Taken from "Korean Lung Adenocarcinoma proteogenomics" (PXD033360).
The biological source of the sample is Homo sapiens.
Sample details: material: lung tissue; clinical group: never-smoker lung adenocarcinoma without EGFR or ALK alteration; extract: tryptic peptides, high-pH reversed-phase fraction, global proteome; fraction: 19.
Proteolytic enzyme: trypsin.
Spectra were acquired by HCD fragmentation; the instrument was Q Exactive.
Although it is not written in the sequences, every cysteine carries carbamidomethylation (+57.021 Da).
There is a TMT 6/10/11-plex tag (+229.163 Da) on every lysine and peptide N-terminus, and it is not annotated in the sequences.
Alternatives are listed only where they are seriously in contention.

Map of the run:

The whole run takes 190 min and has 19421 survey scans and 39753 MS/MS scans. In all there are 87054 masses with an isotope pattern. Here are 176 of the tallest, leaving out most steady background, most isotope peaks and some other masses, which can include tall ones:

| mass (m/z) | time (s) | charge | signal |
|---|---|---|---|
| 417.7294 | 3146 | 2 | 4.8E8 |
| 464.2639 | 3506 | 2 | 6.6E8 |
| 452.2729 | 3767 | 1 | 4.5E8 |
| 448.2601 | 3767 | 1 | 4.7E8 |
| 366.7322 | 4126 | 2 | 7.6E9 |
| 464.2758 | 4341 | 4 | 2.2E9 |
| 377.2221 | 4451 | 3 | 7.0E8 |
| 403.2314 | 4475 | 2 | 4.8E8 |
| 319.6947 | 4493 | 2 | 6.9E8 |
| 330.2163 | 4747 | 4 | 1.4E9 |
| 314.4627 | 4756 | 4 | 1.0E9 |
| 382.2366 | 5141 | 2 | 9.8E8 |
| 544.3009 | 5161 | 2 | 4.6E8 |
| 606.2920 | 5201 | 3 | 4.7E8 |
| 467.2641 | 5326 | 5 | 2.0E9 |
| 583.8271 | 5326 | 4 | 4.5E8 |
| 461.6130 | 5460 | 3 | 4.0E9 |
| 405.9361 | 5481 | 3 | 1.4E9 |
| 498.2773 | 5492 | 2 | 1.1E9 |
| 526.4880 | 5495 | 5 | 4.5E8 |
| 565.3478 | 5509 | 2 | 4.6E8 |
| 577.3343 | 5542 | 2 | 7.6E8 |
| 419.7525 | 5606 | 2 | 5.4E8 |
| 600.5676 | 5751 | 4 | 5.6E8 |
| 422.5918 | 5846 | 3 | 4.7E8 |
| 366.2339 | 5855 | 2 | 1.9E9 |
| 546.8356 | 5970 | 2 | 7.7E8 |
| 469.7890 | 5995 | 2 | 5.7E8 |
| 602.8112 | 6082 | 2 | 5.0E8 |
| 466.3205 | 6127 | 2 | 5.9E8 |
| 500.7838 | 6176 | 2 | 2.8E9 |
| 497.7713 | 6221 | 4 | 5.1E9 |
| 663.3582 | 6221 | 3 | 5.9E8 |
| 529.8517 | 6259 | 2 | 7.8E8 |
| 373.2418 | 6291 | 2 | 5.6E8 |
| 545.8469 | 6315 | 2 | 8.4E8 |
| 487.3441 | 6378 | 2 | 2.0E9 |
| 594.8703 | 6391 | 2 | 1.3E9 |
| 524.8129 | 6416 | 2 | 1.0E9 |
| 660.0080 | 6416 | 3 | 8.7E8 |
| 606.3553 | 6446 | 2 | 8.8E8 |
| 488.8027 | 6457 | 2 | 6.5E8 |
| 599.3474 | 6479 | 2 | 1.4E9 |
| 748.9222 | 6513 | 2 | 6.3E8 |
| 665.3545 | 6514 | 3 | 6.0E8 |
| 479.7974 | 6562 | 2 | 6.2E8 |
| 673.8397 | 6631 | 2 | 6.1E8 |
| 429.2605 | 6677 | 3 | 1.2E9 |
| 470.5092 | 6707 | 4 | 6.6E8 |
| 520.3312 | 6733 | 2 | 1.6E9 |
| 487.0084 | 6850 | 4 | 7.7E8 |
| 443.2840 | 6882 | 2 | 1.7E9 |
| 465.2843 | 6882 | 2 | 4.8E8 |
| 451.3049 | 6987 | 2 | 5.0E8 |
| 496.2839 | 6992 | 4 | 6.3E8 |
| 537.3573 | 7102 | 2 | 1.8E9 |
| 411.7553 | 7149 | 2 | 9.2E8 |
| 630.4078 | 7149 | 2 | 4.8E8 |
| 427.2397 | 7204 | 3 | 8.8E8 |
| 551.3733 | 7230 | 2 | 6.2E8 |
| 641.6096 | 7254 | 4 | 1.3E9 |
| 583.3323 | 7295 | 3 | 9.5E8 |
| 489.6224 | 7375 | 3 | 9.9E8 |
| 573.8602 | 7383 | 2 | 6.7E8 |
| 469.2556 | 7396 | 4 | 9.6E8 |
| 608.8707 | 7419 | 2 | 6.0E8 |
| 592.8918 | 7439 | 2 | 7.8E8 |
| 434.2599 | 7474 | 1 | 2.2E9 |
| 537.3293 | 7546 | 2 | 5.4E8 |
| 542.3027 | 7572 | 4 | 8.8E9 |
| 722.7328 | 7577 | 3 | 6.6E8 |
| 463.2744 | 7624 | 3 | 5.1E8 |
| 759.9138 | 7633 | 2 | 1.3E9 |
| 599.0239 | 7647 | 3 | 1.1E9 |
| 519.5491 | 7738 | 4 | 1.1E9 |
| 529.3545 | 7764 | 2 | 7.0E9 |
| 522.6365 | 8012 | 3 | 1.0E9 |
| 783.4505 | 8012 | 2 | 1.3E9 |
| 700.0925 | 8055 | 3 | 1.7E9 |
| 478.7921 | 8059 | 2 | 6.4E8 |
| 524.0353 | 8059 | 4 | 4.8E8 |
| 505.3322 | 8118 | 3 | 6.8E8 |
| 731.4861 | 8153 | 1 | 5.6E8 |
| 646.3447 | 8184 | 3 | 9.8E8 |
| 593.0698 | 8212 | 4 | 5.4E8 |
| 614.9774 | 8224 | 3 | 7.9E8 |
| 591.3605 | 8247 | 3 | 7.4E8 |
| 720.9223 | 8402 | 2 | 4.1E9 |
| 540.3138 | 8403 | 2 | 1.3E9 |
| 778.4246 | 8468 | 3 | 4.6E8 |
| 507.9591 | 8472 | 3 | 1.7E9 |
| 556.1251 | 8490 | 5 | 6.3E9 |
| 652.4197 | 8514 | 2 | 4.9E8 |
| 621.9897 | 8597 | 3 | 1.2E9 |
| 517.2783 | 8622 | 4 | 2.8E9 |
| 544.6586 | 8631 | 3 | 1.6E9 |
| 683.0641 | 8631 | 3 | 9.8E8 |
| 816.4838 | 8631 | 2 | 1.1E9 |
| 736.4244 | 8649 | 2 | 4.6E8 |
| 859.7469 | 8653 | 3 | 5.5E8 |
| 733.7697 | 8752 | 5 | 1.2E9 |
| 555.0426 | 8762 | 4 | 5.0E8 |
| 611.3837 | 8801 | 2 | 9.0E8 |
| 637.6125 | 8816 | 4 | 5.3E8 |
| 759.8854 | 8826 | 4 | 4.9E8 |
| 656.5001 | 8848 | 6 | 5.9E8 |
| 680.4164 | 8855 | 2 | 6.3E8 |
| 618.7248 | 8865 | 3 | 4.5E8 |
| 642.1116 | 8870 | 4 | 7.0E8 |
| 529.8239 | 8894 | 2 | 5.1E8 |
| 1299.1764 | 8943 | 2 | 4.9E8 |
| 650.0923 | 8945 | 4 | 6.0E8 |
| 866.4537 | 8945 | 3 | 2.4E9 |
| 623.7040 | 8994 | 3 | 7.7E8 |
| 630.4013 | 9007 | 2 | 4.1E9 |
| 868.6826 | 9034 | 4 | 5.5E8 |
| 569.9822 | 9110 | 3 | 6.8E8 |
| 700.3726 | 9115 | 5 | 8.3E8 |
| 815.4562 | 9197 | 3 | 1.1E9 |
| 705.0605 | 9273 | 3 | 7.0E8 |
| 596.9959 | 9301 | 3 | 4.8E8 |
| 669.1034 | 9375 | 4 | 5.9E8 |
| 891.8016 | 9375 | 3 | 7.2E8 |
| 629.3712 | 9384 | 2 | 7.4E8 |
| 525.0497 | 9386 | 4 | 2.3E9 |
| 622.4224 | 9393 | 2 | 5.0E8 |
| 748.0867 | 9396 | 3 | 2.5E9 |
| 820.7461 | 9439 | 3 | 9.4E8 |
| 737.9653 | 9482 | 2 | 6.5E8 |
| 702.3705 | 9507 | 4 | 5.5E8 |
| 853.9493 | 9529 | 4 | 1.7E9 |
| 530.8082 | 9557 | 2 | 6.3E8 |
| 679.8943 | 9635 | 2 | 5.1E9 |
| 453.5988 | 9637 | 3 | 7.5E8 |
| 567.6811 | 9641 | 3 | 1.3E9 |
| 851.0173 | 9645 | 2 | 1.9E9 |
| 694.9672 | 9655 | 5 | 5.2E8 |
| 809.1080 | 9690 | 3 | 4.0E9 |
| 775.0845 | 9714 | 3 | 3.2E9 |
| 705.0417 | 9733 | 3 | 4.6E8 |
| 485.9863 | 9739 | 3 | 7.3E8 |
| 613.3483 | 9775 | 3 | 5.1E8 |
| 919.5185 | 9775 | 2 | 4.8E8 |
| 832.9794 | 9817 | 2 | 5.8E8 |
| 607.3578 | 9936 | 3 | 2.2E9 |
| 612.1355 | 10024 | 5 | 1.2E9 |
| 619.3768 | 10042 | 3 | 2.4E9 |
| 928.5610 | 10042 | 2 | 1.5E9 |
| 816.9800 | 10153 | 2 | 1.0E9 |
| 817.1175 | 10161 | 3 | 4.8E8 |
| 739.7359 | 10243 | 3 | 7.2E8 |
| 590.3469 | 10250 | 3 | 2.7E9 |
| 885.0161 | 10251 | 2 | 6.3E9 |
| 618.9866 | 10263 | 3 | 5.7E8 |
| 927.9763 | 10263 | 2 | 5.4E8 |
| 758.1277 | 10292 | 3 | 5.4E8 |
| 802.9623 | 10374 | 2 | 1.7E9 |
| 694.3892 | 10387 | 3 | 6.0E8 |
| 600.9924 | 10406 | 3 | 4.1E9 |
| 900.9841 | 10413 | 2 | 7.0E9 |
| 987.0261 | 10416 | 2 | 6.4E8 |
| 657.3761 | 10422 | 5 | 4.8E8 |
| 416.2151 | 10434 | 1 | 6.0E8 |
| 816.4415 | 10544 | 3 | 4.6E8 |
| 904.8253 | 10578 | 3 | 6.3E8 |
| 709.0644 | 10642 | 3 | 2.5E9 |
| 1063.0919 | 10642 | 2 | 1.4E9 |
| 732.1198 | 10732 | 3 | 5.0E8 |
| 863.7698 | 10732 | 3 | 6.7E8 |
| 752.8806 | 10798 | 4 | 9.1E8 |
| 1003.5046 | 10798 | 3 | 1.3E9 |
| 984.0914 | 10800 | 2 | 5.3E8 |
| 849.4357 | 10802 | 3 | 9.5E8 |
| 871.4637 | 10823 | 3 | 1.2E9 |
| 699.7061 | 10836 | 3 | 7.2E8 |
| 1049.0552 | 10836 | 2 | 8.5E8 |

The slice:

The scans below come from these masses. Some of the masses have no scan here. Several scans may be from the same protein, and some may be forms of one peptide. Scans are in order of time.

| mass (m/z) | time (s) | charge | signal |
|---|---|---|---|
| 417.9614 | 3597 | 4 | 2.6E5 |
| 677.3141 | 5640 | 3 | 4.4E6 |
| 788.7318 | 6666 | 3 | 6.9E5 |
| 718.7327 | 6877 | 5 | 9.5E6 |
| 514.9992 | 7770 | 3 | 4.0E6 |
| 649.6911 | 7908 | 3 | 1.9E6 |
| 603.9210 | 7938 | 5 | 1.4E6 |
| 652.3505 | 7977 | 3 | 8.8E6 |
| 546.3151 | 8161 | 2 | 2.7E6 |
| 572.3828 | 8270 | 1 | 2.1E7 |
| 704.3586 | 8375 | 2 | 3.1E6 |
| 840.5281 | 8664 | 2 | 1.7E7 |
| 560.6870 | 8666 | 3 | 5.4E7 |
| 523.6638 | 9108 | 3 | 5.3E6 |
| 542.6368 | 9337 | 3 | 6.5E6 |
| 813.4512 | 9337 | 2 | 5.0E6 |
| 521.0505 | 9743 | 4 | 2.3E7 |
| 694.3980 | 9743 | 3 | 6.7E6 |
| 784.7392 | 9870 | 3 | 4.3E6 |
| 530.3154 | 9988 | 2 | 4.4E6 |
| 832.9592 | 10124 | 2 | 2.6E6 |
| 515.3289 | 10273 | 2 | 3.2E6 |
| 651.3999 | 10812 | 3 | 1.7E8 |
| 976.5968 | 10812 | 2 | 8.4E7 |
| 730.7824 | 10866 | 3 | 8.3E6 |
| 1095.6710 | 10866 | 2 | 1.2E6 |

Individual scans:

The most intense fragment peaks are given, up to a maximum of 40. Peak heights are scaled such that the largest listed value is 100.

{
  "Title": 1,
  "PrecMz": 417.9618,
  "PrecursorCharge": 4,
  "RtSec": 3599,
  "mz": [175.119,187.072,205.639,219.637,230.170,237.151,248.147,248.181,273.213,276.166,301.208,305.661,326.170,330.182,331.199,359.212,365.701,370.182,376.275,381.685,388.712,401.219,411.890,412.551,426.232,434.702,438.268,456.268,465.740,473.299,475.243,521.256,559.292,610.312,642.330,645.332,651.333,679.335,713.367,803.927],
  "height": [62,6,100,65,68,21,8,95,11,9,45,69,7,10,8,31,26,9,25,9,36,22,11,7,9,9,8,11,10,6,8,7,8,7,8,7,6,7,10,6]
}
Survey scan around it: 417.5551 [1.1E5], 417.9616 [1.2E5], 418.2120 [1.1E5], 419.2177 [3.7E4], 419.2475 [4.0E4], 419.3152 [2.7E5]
Peak labels: 175.119 y1 +R, 473.299 y4 +AAR, 237.151 y4(2+), 330.182 y6(2+) +GE, 365.701 y7(2+) +A, 401.219 y8(2+) +A, 465.740 y9(2+) +E, 301.208 b1 +A, 438.268 b2 +H, 219.637 b2(2+), 248.147 b3(2+) +G, 610.312 b4 +D, 305.661 b4(2+), 370.182 b5(2+) +E, 434.702 b6(2+) +E, 456.268 y4-NH3, 642.330 y6-NH3, 713.367 y7-NH3, 521.256 y10-H2O(2+), 273.213 a1, 187.072 internal GE, 230.170 cleaved tag
Best match: AHGDEEAAGEAARR, secure

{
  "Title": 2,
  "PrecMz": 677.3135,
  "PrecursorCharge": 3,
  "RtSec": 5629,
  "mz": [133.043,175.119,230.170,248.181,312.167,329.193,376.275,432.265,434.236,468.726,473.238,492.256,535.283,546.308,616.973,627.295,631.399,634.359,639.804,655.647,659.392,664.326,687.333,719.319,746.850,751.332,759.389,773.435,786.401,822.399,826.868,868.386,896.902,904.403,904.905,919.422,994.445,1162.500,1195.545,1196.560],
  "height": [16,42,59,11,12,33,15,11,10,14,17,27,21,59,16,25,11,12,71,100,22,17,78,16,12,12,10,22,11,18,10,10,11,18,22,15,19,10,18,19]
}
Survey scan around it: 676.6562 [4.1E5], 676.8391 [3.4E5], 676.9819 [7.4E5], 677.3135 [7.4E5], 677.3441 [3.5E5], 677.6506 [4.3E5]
Peak labels: 175.119 y1 +R, 329.193 y3 +PG, 492.256 y4 +Y, 468.726 y7(2+) +CQR, 639.804 y10(2+) +VNE, 746.850 y12(2+) +VD, 826.868 y13(2+) +C, 751.332 b4, 312.167 y3-NH3, 759.389 y6-NH3, 919.422 y7-NH3, 1162.500 y9-NH3, 473.238 b2-CH4SO, 687.333 b4-CH4SO, 786.401 b5-CH4SO, 655.647 precursor-CH4SO(3+), 133.043 immonium C(cam), 230.170 cleaved tag
Best match: M(+15.99)CVDVNECQRYPGR via the M+1 peak, secure

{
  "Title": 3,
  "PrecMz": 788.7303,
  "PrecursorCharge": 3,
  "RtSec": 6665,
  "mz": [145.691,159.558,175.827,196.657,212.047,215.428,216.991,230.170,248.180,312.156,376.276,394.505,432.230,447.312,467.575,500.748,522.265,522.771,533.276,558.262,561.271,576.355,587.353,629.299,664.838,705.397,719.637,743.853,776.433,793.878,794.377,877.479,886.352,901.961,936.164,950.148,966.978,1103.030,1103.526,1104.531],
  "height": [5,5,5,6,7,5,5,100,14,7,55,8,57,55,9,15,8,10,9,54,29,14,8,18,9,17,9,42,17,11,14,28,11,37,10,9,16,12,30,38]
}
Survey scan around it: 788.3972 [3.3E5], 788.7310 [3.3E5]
Peak labels: 376.276 y1 +K, 447.312 y2 +A, 576.355 y3 +E, 705.397 y4 +E, 776.433 y5 +A, 877.479 y6 +T, 432.230 b2 +SD, 561.271 b3 +E, 500.748 b7(2+), 558.262 b8(2+) +D, 629.299 b10(2+) +AA, 793.878 b13(2+) +VET, 533.276 a3, 230.170 cleaved tag, 794.377 b13(2+) M+1
Best match: SDEPARDDAAVETAEEAK via the M+2 peak, secure

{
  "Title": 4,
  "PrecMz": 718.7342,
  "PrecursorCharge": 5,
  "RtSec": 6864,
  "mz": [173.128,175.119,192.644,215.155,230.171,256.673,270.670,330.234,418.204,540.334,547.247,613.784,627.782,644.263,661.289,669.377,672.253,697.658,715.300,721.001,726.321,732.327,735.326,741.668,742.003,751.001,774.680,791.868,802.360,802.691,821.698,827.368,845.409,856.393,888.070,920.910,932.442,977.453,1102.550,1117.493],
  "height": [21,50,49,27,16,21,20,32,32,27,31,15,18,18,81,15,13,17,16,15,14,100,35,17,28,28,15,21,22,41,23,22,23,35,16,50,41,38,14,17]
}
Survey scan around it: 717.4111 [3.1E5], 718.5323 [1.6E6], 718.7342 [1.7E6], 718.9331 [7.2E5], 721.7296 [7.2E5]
Peak labels: 175.119 y1 +R, 418.204 y3 +QD, 547.247 y4 +E, 661.289 y5 +N, 732.327 y6 +A, 845.409 y7 +L, 932.442 y8 +S, 1102.550 y10 +GI, 644.263 y5-NH3, 715.300 y6-NH3, 540.334 b3-CH4SO, 669.377 b4-CH4SO, 1117.493 b7-CH4SO, 230.171 cleaved tag
Best match: M(+15.99)VQEQCCHSQLEELHCATGISLANEQDR via the M+1 peak, probable

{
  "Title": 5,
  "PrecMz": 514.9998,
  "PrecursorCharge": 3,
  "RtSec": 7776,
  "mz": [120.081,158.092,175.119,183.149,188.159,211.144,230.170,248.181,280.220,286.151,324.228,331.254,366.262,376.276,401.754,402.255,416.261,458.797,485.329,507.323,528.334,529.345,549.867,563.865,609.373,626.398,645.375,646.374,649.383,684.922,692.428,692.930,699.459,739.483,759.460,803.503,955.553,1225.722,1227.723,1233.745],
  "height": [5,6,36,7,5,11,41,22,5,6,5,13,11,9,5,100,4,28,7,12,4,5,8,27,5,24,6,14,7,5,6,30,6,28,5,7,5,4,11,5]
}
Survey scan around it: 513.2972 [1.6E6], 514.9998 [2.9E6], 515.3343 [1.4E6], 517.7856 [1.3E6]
Peak labels: 175.119 y1 +R, 416.261 y3 +LQ, 529.345 y4 +L, 626.398 y5 +P, 739.483 y6 +I, 955.553 y8 +TD, 803.503 b3 +KTD, 402.255 b3(2+), 458.797 b4(2+) +I, 507.323 b5(2+) +P, 563.865 b6(2+) +L, 158.092 y1-NH3, 286.151 y2-NH3, 609.373 y5-NH3, 183.149 internal IP-CO, 211.144 internal IP, 324.228 internal IPL, 230.170 cleaved tag
Best match: KTDIPLLQR via the M+1 peak, secure

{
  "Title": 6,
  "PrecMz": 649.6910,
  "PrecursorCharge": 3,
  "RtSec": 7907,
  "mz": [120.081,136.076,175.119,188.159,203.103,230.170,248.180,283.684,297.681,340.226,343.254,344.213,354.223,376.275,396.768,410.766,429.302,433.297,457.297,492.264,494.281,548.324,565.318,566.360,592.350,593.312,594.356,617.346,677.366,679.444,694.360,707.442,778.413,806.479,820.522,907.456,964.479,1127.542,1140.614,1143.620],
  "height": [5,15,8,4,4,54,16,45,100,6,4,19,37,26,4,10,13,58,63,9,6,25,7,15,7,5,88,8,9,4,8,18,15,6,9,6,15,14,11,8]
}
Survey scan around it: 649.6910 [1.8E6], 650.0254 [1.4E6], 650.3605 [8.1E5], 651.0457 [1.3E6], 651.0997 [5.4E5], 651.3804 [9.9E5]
Peak labels: 376.275 y1 +K, 433.297 y2 +G, 548.324 y3 +D, 677.366 y4 +E, 778.413 y5 +T, 907.456 y6 +E, 964.479 y7 +G, 1127.542 y8 +Y, 344.213 b1 +N, 457.297 b2 +L, 594.356 b3 +H, 297.681 b3(2+), 707.442 b4 +I, 354.223 b4(2+), 820.522 b5 +L, 410.766 b5(2+), 429.302 a2, 566.360 a3, 679.444 a4, 136.076 immonium Y, 230.170 cleaved tag
Best match: NLHILYGETEDGK, secure

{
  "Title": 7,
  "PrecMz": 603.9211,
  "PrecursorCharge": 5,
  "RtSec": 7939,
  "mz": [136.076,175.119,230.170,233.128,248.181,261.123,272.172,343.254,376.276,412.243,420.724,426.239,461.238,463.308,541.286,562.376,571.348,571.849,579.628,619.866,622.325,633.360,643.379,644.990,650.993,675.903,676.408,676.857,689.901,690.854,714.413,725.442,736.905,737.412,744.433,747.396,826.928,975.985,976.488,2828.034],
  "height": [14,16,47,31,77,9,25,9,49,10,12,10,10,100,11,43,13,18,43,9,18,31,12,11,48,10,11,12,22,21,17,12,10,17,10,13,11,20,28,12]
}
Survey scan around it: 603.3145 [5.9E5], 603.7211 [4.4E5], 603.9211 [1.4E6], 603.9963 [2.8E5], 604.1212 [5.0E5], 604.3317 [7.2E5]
Peak labels: 376.276 y1 +K, 463.308 y2 +S, 562.376 y3 +V, 725.442 y4 +Y, 343.254 b1 +L, 643.379 b3 +YH, 714.413 b4 +A, 426.239 b5(2+) +H, 622.325 b8(2+) +TYQ, 690.854 b9(2+) +H, 747.396 b10(2+) +L, 541.286 b11(3+) +Q, 579.628 b12(3+) +D, 975.985 b14(2+) +VD, 650.993 b14(3+), 233.128 internal PY-CO, 261.123 internal PY, 136.076 immonium Y, 230.170 cleaved tag, 976.488 b14(2+) M+1
Best match: LYHAHTYQHLQDVDIEPYVSK via the M+1 peak, secure

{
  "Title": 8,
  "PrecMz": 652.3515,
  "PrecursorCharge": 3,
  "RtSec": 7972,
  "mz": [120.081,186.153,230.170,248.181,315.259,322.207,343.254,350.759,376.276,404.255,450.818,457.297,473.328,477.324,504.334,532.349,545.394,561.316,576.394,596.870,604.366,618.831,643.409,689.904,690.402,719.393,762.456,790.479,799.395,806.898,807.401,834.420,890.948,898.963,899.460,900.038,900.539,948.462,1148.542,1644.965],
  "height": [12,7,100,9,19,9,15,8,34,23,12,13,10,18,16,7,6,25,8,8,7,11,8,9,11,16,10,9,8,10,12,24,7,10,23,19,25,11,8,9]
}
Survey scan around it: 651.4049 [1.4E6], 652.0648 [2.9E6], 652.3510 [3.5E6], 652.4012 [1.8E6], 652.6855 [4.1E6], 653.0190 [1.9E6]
Peak labels: 376.276 y1 +K, 504.334 y2 +Q, 404.255 y4(2+) +FR, 561.316 y7(2+) +NAE, 618.831 y8(2+) +D, 806.898 y11(2+) +NFD, 343.254 b1 +I, 457.297 b2 +N, 604.366 b3 +F, 719.393 b4 +D, 834.420 b5 +D, 948.462 b6 +N, 1148.542 b8 +AE, 643.409 y3-NH3, 322.207 y3-NH3(2+), 790.479 y4-NH3, 315.259 a1, 120.081 immonium F, 230.170 cleaved tag, 807.401 y11(2+) M+1
Best match: INFDDNAEFRQK, secure

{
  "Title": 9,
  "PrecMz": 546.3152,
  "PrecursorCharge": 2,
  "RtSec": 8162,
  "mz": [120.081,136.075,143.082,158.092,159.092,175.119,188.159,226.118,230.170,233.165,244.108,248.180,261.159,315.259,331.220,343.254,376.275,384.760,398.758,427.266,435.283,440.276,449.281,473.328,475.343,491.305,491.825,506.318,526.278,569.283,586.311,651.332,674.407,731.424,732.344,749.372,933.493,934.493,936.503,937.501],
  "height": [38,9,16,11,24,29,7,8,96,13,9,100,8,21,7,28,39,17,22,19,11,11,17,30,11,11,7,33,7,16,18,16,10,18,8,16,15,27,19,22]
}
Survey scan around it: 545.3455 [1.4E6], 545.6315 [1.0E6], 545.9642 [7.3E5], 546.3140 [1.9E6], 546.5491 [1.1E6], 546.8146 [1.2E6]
Peak labels: 175.119 y1 +R, 586.311 y5, 749.372 y6 +Y, 343.254 b1 +I, 506.318 b2 +Y, 674.407 b4 +PA, 731.424 b5 +G, 158.092 y1-NH3, 569.283 y5-NH3, 732.344 y6-NH3, 315.259 a1, 226.118 internal PAG, 136.075 immonium Y, 159.092 immonium W, 230.170 cleaved tag
Best match: IYPAGWR, secure

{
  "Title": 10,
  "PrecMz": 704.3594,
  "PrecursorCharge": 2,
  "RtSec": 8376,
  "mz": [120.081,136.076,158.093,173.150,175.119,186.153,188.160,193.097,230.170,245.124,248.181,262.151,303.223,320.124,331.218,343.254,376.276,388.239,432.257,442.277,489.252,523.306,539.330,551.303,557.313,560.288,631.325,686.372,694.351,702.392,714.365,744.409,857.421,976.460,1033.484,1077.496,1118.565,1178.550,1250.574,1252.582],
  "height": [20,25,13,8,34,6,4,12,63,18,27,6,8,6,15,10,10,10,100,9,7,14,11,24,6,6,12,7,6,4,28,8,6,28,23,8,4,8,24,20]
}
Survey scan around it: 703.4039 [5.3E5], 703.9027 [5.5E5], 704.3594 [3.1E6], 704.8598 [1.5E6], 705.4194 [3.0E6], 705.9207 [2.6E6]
Peak labels: 175.119 y1 +R, 262.151 y2 +S, 432.257 y4 +GI, 694.351 y6 +FD, 857.421 y7 +Y, 1077.496 y9 +GY, 331.218 b1 +T, 388.239 b2 +G, 551.303 b3 +Y, 714.365 b4 +Y, 976.460 b6 +FD, 1033.484 b7 +G, 158.093 y1-NH3, 245.124 y2-NH3, 303.223 a1, 523.306 a3, 686.372 a4, 320.124 internal FDG, 120.081 immonium F, 136.076 immonium Y, 230.170 cleaved tag
Best match: TGYYFDGISR, secure

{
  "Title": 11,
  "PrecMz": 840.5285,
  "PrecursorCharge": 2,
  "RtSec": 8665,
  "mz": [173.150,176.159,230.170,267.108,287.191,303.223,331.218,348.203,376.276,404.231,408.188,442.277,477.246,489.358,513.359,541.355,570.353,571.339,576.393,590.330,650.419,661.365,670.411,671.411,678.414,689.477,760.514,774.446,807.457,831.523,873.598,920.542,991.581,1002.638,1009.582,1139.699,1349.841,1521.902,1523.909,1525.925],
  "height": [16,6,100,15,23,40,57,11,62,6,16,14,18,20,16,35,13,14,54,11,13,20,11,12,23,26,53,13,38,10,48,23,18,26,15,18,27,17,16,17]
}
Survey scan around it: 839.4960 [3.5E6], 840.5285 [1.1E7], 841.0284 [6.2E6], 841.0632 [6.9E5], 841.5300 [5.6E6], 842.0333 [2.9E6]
Peak labels: 376.276 y1 +K, 489.358 y2 +I, 576.393 y3 +S, 689.477 y4 +L, 760.514 y5 +A, 873.598 y6 +I, 1002.638 y7 +E, 1139.699 y8 +H, 570.353 y8(2+), 1349.841 y10 +PL, 331.218 b1 +T, 541.355 b3 +PL, 678.414 b4 +H, 807.457 b5 +E, 404.231 b5(2+), 920.542 b6 +I, 991.581 b7 +A, 303.223 a1, 513.359 a3, 650.419 a4, 831.523 precursor-H2O(2+), 267.108 internal HE, 348.203 internal PLH, 477.246 internal PLHE, 590.330 internal PLHEI, 661.365 internal PLHEIA, 230.170 cleaved tag
Best match: TPLHEIALSIK, secure

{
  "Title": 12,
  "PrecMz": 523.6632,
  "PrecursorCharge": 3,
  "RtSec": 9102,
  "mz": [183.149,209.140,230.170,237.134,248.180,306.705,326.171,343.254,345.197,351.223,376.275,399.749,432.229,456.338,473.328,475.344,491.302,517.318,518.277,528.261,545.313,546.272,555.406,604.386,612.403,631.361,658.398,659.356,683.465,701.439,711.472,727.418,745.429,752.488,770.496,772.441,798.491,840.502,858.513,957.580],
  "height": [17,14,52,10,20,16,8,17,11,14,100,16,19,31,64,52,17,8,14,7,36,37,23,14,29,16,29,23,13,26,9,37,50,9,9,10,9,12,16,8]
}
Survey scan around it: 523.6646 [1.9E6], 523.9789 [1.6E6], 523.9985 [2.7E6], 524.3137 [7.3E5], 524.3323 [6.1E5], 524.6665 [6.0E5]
Peak labels: 376.275 y1 +K, 475.344 y2 +V, 612.403 y3 +H, 306.705 y3(2+), 711.472 y4 +V, 345.197 b1 +D, 432.229 b2 +S, 545.313 b3 +I, 658.398 b4 +L, 745.429 b5 +S, 858.513 b6 +I, 957.580 b7 +V, 604.386 y9-NH3(2+), 727.418 b5-H2O, 840.502 b6-H2O, 517.318 a3, 209.140 internal VH-CO, 237.134 internal VH, 230.170 cleaved tag
Best match: DSILSIVHVK, secure

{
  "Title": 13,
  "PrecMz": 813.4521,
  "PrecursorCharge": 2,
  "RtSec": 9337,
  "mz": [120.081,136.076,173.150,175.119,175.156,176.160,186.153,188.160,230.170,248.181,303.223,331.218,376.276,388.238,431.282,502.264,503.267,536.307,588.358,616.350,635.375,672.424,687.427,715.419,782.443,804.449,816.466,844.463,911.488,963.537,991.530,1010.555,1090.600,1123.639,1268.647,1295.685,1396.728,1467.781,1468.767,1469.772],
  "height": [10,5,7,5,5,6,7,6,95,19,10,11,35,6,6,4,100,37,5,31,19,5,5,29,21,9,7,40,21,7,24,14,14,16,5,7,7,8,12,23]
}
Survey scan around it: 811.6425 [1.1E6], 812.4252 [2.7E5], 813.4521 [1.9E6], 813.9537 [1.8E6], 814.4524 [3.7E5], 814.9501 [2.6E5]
Peak labels: 376.276 y1 +K, 536.307 y2 +C, 635.375 y3 +V, 782.443 y4 +F, 911.488 y5 +E, 1010.555 y6 +V, 1123.639 y7 +I, 1295.685 y9 +GD, 331.218 b1 +T, 388.238 b2 +G, 503.267 b3 +D, 616.350 b4 +I, 715.419 b5 +V, 844.463 b6 +E, 991.530 b7 +F, 1090.600 b8 +V, 303.223 a1, 588.358 a4, 687.427 a5, 816.466 a6, 963.537 a7, 804.449 precursor-H2O(2+), 120.081 immonium F, 230.170 cleaved tag
Best match: TGDIVEFVCK, secure

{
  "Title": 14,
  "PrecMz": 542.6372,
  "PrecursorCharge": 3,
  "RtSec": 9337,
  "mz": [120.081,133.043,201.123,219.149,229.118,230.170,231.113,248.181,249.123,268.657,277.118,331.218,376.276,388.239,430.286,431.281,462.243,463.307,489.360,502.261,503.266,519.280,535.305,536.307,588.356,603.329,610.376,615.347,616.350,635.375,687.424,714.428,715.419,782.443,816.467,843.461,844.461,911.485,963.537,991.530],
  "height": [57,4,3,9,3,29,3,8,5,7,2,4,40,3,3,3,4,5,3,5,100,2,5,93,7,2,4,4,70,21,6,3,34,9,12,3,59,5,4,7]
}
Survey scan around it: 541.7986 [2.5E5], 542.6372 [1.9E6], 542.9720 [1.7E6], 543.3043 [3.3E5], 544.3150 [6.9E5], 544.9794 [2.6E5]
Same neutral mass as scan 13, in a different charge state and at about the same time. Shared peaks include scan 13's b5, b6, b7, y1, y2, y3, y4 and y5.
Peak labels: 376.276 y1 +K, 536.307 y2 +C, 268.657 y2(2+), 635.375 y3 +V, 782.443 y4 +F, 911.485 y5 +E, 331.218 b1 +T, 388.239 b2 +G, 503.266 b3 +D, 616.350 b4 +I, 715.419 b5 +V, 844.461 b6 +E, 991.530 b7 +F, 519.280 y2-NH3, 588.356 a4, 687.424 a5, 816.467 a6, 963.537 a7, 201.123 internal DI-CO, 229.118 internal DI, 249.123 internal EF-CO, 277.118 internal EF, 120.081 immonium F, 133.043 immonium C(cam), 230.170 cleaved tag
Best match: TGDIVEFVCK, secure

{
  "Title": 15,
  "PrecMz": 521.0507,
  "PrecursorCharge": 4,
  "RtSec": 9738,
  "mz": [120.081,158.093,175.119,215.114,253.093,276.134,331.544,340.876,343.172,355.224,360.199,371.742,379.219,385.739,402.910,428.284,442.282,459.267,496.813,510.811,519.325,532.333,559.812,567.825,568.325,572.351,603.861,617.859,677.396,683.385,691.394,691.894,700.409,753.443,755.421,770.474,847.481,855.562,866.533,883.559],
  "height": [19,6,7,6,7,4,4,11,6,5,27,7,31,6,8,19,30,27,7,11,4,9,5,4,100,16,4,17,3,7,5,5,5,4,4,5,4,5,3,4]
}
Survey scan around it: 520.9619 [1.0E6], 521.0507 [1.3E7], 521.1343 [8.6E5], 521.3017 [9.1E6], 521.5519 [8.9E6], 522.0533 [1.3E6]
Peak labels: 175.119 y1 +R, 360.199 y4 +GAG, 459.267 y5 +V, 572.351 y6 +L, 700.409 y7 +Q, 847.481 y8 +F, 770.474 b5, 385.739 b5(2+), 883.559 b6 +I, 442.282 b6(2+), 510.811 b7(2+) +H, 340.876 b7(3+), 568.325 b8(2+) +D, 379.219 b8(3+), 617.859 b9(2+) +V, 691.394 b10(2+) +F, 755.421 b11(2+) +Q, 158.093 y1-NH3, 215.114 y2-NH3, 343.172 y4-NH3, 683.385 y7-NH3, 753.443 b5-NH3, 866.533 b6-NH3, 559.812 b8-NH3(2+), 855.562 a6, 253.093 internal HD, 276.134 internal FQ, 120.081 immonium F, 691.894 b10(2+) M+1
Best match: DRVGLIHDVFQLVGAGR, secure

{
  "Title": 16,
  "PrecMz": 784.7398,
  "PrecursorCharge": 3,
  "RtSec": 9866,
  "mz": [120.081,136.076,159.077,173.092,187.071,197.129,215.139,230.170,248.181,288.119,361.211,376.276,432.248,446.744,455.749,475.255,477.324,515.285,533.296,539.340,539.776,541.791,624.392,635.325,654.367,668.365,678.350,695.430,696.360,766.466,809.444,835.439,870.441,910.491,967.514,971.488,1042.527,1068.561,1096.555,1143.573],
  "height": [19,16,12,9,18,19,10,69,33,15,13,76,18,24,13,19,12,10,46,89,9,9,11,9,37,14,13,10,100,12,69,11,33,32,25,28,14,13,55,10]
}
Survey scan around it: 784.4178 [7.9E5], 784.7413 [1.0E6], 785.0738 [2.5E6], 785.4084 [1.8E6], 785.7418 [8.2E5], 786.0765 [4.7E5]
Peak labels: 376.276 y1 +K, 539.340 y2 +Y, 654.367 y3 +D, 870.441 y5 +SE, 971.488 y6 +T, 1042.527 y7 +A, 1143.573 y8 +T, 361.211 b1 +M, 432.248 b2 +A, 533.296 b3 +T, 696.360 b4 +Y, 809.444 b5 +L, 910.491 b6 +T, 967.514 b7 +G, 1096.555 b8 +E, 515.285 b3-H2O, 678.350 b4-H2O, 668.365 a4, 1068.561 a8, 159.077 internal TG, 173.092 internal AT, 187.071 internal GE, 197.129 internal LT-H2O, 215.139 internal LT, 288.119 internal TGE, 136.076 immonium Y, 230.170 cleaved tag
Best match: MATYLTGELTATSEDYK, secure

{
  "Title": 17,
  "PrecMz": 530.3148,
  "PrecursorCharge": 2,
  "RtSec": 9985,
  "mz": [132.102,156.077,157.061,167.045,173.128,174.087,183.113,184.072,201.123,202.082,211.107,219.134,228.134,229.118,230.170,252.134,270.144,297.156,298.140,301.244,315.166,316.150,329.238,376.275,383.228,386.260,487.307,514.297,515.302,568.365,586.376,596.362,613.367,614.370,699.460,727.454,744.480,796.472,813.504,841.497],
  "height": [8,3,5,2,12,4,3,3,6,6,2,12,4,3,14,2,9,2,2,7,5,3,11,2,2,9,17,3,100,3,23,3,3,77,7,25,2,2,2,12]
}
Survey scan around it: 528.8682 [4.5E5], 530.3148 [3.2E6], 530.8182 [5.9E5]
Peak labels: 132.102 y1 +I, 219.134 y2 +S, 329.238 b1 +V, 386.260 b2 +G, 515.302 b3 +E, 614.370 b4 +V, 727.454 b5 +L, 841.497 b6 +N, 201.123 y2-H2O, 315.166 y3-H2O, 316.150 y3-NH3, 596.362 b4-H2O, 301.244 a1, 487.307 a3, 586.376 a4, 699.460 a5, 813.504 a6, 174.087 internal NS-CO, 184.072 internal NS-H2O, 202.082 internal NS, 211.107 internal EV-H2O, 228.134 internal LN, 229.118 internal EV, 230.170 cleaved tag
Best match: VGEVLNSI, secure

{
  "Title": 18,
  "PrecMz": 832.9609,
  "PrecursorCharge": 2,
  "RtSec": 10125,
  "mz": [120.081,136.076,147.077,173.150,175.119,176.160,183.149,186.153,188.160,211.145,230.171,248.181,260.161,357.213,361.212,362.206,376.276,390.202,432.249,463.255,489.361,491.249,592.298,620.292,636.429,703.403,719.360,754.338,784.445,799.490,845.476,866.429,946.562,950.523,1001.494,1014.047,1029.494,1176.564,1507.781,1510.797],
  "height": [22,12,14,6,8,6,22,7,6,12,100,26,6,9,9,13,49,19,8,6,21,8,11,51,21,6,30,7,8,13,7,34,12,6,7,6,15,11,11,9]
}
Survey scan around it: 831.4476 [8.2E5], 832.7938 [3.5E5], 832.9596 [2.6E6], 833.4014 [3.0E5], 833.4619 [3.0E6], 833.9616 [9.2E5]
Peak labels: 376.276 y1 +K, 489.361 y2 +L, 636.429 y3 +F, 799.490 y4 +Y, 946.562 y5 +F, 390.202 b1 +C, 491.249 b2 +T, 620.292 b3 +E, 719.360 b4 +V, 866.429 b5 +F, 1029.494 b6 +Y, 1176.564 b7 +F, 362.206 a1, 463.255 a2, 592.298 a3, 1001.494 a6, 120.081 immonium F, 136.076 immonium Y, 230.171 cleaved tag
Best match: CTEVFYFLK, secure

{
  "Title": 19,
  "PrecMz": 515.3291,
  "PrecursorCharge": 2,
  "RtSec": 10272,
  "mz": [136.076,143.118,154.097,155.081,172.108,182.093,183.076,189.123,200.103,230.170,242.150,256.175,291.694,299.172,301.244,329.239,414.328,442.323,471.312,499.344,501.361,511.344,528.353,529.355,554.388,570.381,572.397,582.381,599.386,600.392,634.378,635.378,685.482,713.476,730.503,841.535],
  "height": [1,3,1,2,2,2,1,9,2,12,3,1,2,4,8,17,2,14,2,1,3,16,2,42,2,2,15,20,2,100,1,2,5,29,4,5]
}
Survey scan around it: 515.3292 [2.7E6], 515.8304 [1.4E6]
Peak labels: 189.123 y2 +AV, 329.239 b1 +V, 442.323 b2 +L, 529.355 b3 +S, 600.392 b4 +A, 713.476 b5 +L, 841.535 b6 +Q, 299.172 y3-H2O, 511.344 b3-H2O, 582.381 b4-H2O, 301.244 a1, 414.328 a2, 501.361 a3, 572.397 a4, 685.482 a5, 172.108 internal QA-CO, 200.103 internal QA, 242.150 internal LQ, 230.170 cleaved tag
Best match: VLSALQAV, secure

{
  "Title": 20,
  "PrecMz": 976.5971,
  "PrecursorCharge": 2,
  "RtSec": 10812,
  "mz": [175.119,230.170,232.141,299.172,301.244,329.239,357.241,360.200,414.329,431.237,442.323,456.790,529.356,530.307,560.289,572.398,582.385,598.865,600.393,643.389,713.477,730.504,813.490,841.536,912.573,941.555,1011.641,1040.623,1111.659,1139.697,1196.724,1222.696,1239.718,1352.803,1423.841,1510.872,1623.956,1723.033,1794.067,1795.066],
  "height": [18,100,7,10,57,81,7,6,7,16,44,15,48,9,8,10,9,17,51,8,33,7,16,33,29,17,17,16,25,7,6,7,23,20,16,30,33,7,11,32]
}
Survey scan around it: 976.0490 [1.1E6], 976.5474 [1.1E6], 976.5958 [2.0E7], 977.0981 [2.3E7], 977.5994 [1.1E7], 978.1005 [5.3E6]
Against scan 19, this peptide measures about 922.54 Da heavier. Shared peaks include that scan's b1, b2, b3, b4, b5 and b6. Shifted by that mass: scan 19's y2 to 1111.659 (y11 here).
Peak labels: 175.119 y1 +R, 232.141 y2 +G, 360.200 y3 +Q, 431.237 y4 +A, 530.307 y5 +V, 643.389 y6 +L, 813.490 y8 +GL, 941.555 y9 +Q, 1040.623 y10 +V, 1111.659 y11 +A, 1239.718 y12 +Q, 1352.803 y13 +L, 1423.841 y14 +A, 1510.872 y15 +S, 1623.956 y16 +L, 329.239 b1 +V, 442.323 b2 +L, 529.356 b3 +S, 600.393 b4 +A, 713.477 b5 +L, 841.536 b6 +Q, 912.573 b7 +A, 1011.641 b8 +V, 1139.697 b9 +Q, 1196.724 b10 +G, 1222.696 y12-NH3, 582.385 b4-H2O, 301.244 a1, 414.329 a2, 572.398 a4, 299.172 internal QAV, 230.170 cleaved tag
Best match: VLSALQAVQGLLVAQGR, secure

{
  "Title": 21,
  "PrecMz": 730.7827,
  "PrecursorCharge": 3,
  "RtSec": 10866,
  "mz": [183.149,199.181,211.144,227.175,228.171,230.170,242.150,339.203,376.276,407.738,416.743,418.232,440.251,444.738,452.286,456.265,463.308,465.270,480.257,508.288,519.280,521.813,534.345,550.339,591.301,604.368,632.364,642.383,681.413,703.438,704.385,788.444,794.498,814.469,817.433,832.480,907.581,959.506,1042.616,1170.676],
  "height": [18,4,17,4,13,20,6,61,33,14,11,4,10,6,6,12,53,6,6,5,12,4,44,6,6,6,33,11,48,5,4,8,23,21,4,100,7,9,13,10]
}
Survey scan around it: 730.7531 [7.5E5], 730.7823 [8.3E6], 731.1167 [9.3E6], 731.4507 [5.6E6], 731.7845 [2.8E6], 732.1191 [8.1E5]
Peak labels: 376.276 y1 +K, 463.308 y2 +S, 534.345 y3 +A, 681.413 y4 +F, 794.498 y5 +L, 907.581 y6 +L, 418.232 b2 +GM, 519.280 b3 +T, 632.364 b4 +L, 832.480 b6 +VT, 1042.616 b8 +PL, 1170.676 b9 +Q, 814.469 b6-H2O, 604.368 a4, 183.149 internal PL-CO, 199.181 internal LL-CO, 211.144 internal PL, 227.175 internal LL, 242.150 internal LQ, 339.203 internal PLQ, 440.251 internal TPLQ, 452.286 internal PLQL, 230.170 cleaved tag
Best match: GMTLVTPLQLLLFASK, secure

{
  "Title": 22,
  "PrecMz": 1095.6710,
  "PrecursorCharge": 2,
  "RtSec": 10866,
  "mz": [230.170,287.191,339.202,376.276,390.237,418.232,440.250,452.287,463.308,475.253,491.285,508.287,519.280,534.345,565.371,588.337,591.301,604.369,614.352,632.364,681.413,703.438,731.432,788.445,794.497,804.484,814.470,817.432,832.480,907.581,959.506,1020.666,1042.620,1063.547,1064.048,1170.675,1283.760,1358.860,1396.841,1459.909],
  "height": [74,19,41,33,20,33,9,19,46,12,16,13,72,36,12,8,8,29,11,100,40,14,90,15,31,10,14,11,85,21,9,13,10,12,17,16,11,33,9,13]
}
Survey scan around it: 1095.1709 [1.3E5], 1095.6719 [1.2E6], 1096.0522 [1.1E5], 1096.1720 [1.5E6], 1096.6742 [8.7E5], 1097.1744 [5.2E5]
Same neutral mass as scan 21, in a different charge state and at about the same time. Recurring here: that scan's b8, b9, y1, y2, y3, y4, y5 and y6.
Peak labels: 376.276 y1 +K, 463.308 y2 +S, 534.345 y3 +A, 681.413 y4 +F, 794.497 y5 +L, 907.581 y6 +L, 1020.666 y7 +L, 1358.860 y10 +PLQ, 1459.909 y11 +T, 287.191 b1 +G, 418.232 b2 +M, 519.280 b3 +T, 632.364 b4 +L, 731.432 b5 +V, 832.480 b6 +T, 1042.620 b8 +PL, 1170.675 b9 +Q, 1283.760 b10 +L, 1396.841 b11 +L, 614.352 b4-H2O, 814.470 b6-H2O, 390.237 a2, 491.285 a3, 604.369 a4, 703.438 a5, 804.484 a6, 339.202 internal PLQ, 440.250 internal TPLQ, 452.287 internal PLQL, 565.371 internal PLQLL, 230.170 cleaved tag
Best match: GMTLVTPLQLLLFASK, secure

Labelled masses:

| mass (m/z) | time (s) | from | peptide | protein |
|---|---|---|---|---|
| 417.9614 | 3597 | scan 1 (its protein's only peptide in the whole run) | AHGDEEAAGEAARR | EXOC3L2 (rests on one peptide) |
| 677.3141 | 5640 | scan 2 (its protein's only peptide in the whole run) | M(+15.99)CVDVNECQRYPGR via the M+1 peak | FBLN1 (rests on one peptide) |
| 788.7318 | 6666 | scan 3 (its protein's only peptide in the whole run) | SDEPARDDAAVETAEEAK via the M+2 peak | BLOC1S2 (rests on one peptide) |
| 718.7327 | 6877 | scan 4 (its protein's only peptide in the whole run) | M(+15.99)VQEQCCHSQLEELHCATGISLANEQDR via the M+1 peak | FBLN1 (rests on one peptide) |
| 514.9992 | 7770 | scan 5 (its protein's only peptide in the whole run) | KTDIPLLQR via the M+1 peak | RASSF6 (rests on one peptide) |
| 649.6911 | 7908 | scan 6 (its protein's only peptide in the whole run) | NLHILYGETEDGK | RASSF6 (rests on one peptide) |
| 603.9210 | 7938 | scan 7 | LYHAHTYQHLQDVDIEPYVSK via the M+1 peak | SPAG9 |
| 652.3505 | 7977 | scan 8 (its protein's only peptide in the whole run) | INFDDNAEFRQK | SUCLG2 (rests on one peptide) |
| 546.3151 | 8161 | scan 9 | IYPAGWR | PLCD1 |
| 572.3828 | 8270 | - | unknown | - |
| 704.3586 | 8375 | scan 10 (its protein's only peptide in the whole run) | TGYYFDGISR | FBLN1 (rests on one peptide) |
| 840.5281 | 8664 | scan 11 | TPLHEIALSIK | DHX9 |
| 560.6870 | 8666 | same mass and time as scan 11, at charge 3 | TPLHEIALSIK | DHX9 |
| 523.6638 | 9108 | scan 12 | DSILSIVHVK | SPAG9 |
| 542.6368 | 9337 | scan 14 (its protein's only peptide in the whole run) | TGDIVEFVCK | CFHR2 (rests on one peptide) |
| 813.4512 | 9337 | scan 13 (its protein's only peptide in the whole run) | TGDIVEFVCK | CFHR2 (rests on one peptide) |
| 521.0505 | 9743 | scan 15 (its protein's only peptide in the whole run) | DRVGLIHDVFQLVGAGR | ERAP2 (rests on one peptide) |
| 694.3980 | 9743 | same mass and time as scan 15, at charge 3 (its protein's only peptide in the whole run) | DRVGLIHDVFQLVGAGR | ERAP2 (rests on one peptide) |
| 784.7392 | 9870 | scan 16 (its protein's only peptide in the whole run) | MATYLTGELTATSEDYK | BLOC1S2 (rests on one peptide) |
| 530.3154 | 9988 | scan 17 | VGEVLNSI | AGT |
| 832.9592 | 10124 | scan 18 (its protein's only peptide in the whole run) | CTEVFYFLK | ZFYVE16 (rests on one peptide) |
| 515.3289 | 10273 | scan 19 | VLSALQAV | AGT |
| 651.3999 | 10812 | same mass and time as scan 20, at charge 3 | VLSALQAVQGLLVAQGR | AGT |
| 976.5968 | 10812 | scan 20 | VLSALQAVQGLLVAQGR | AGT |
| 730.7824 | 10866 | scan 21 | GMTLVTPLQLLLFASK | DHX9 |
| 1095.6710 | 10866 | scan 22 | GMTLVTPLQLLLFASK | DHX9 |

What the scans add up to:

- Scans 2, 4 and 10: 3 peptides of Fibulin-1 (FBLN1, P23142). These scans cover residues 63-90 and 386-409 of its 703 residues.
- Scans 3 and 16: 2 peptides of Biogenesis of lysosome-related organelles complex 1 subunit 2 (BLOC1S2, Q6QNY1). These scans cover residues 13-30 and 48-64 of its 142 residues.
- Scans 5 and 6: 2 peptides of Ras association domain-containing protein 6 (RASSF6, Q6ZTQ3). These scans cover residues 73-85 and 279-287 of its 369 residues.
- Scans 7 and 12: 2 peptides of C-Jun-amino-terminal kinase-interacting protein 4 (SPAG9, O60271). These scans cover residues 1001-1010 and 1114-1134 of its 1321 residues.
- Scans 11, 21 and 22: 2 peptides of ATP-dependent RNA helicase A (DHX9, Q08211). These scans cover residues 796-806 and 1058-1073 of its 1270 residues.
- Scans 17, 19 and 20: 3 peptides of Angiotensinogen (AGT, P01019). These scans cover residues 171-187 and 412-419 of its 476 residues.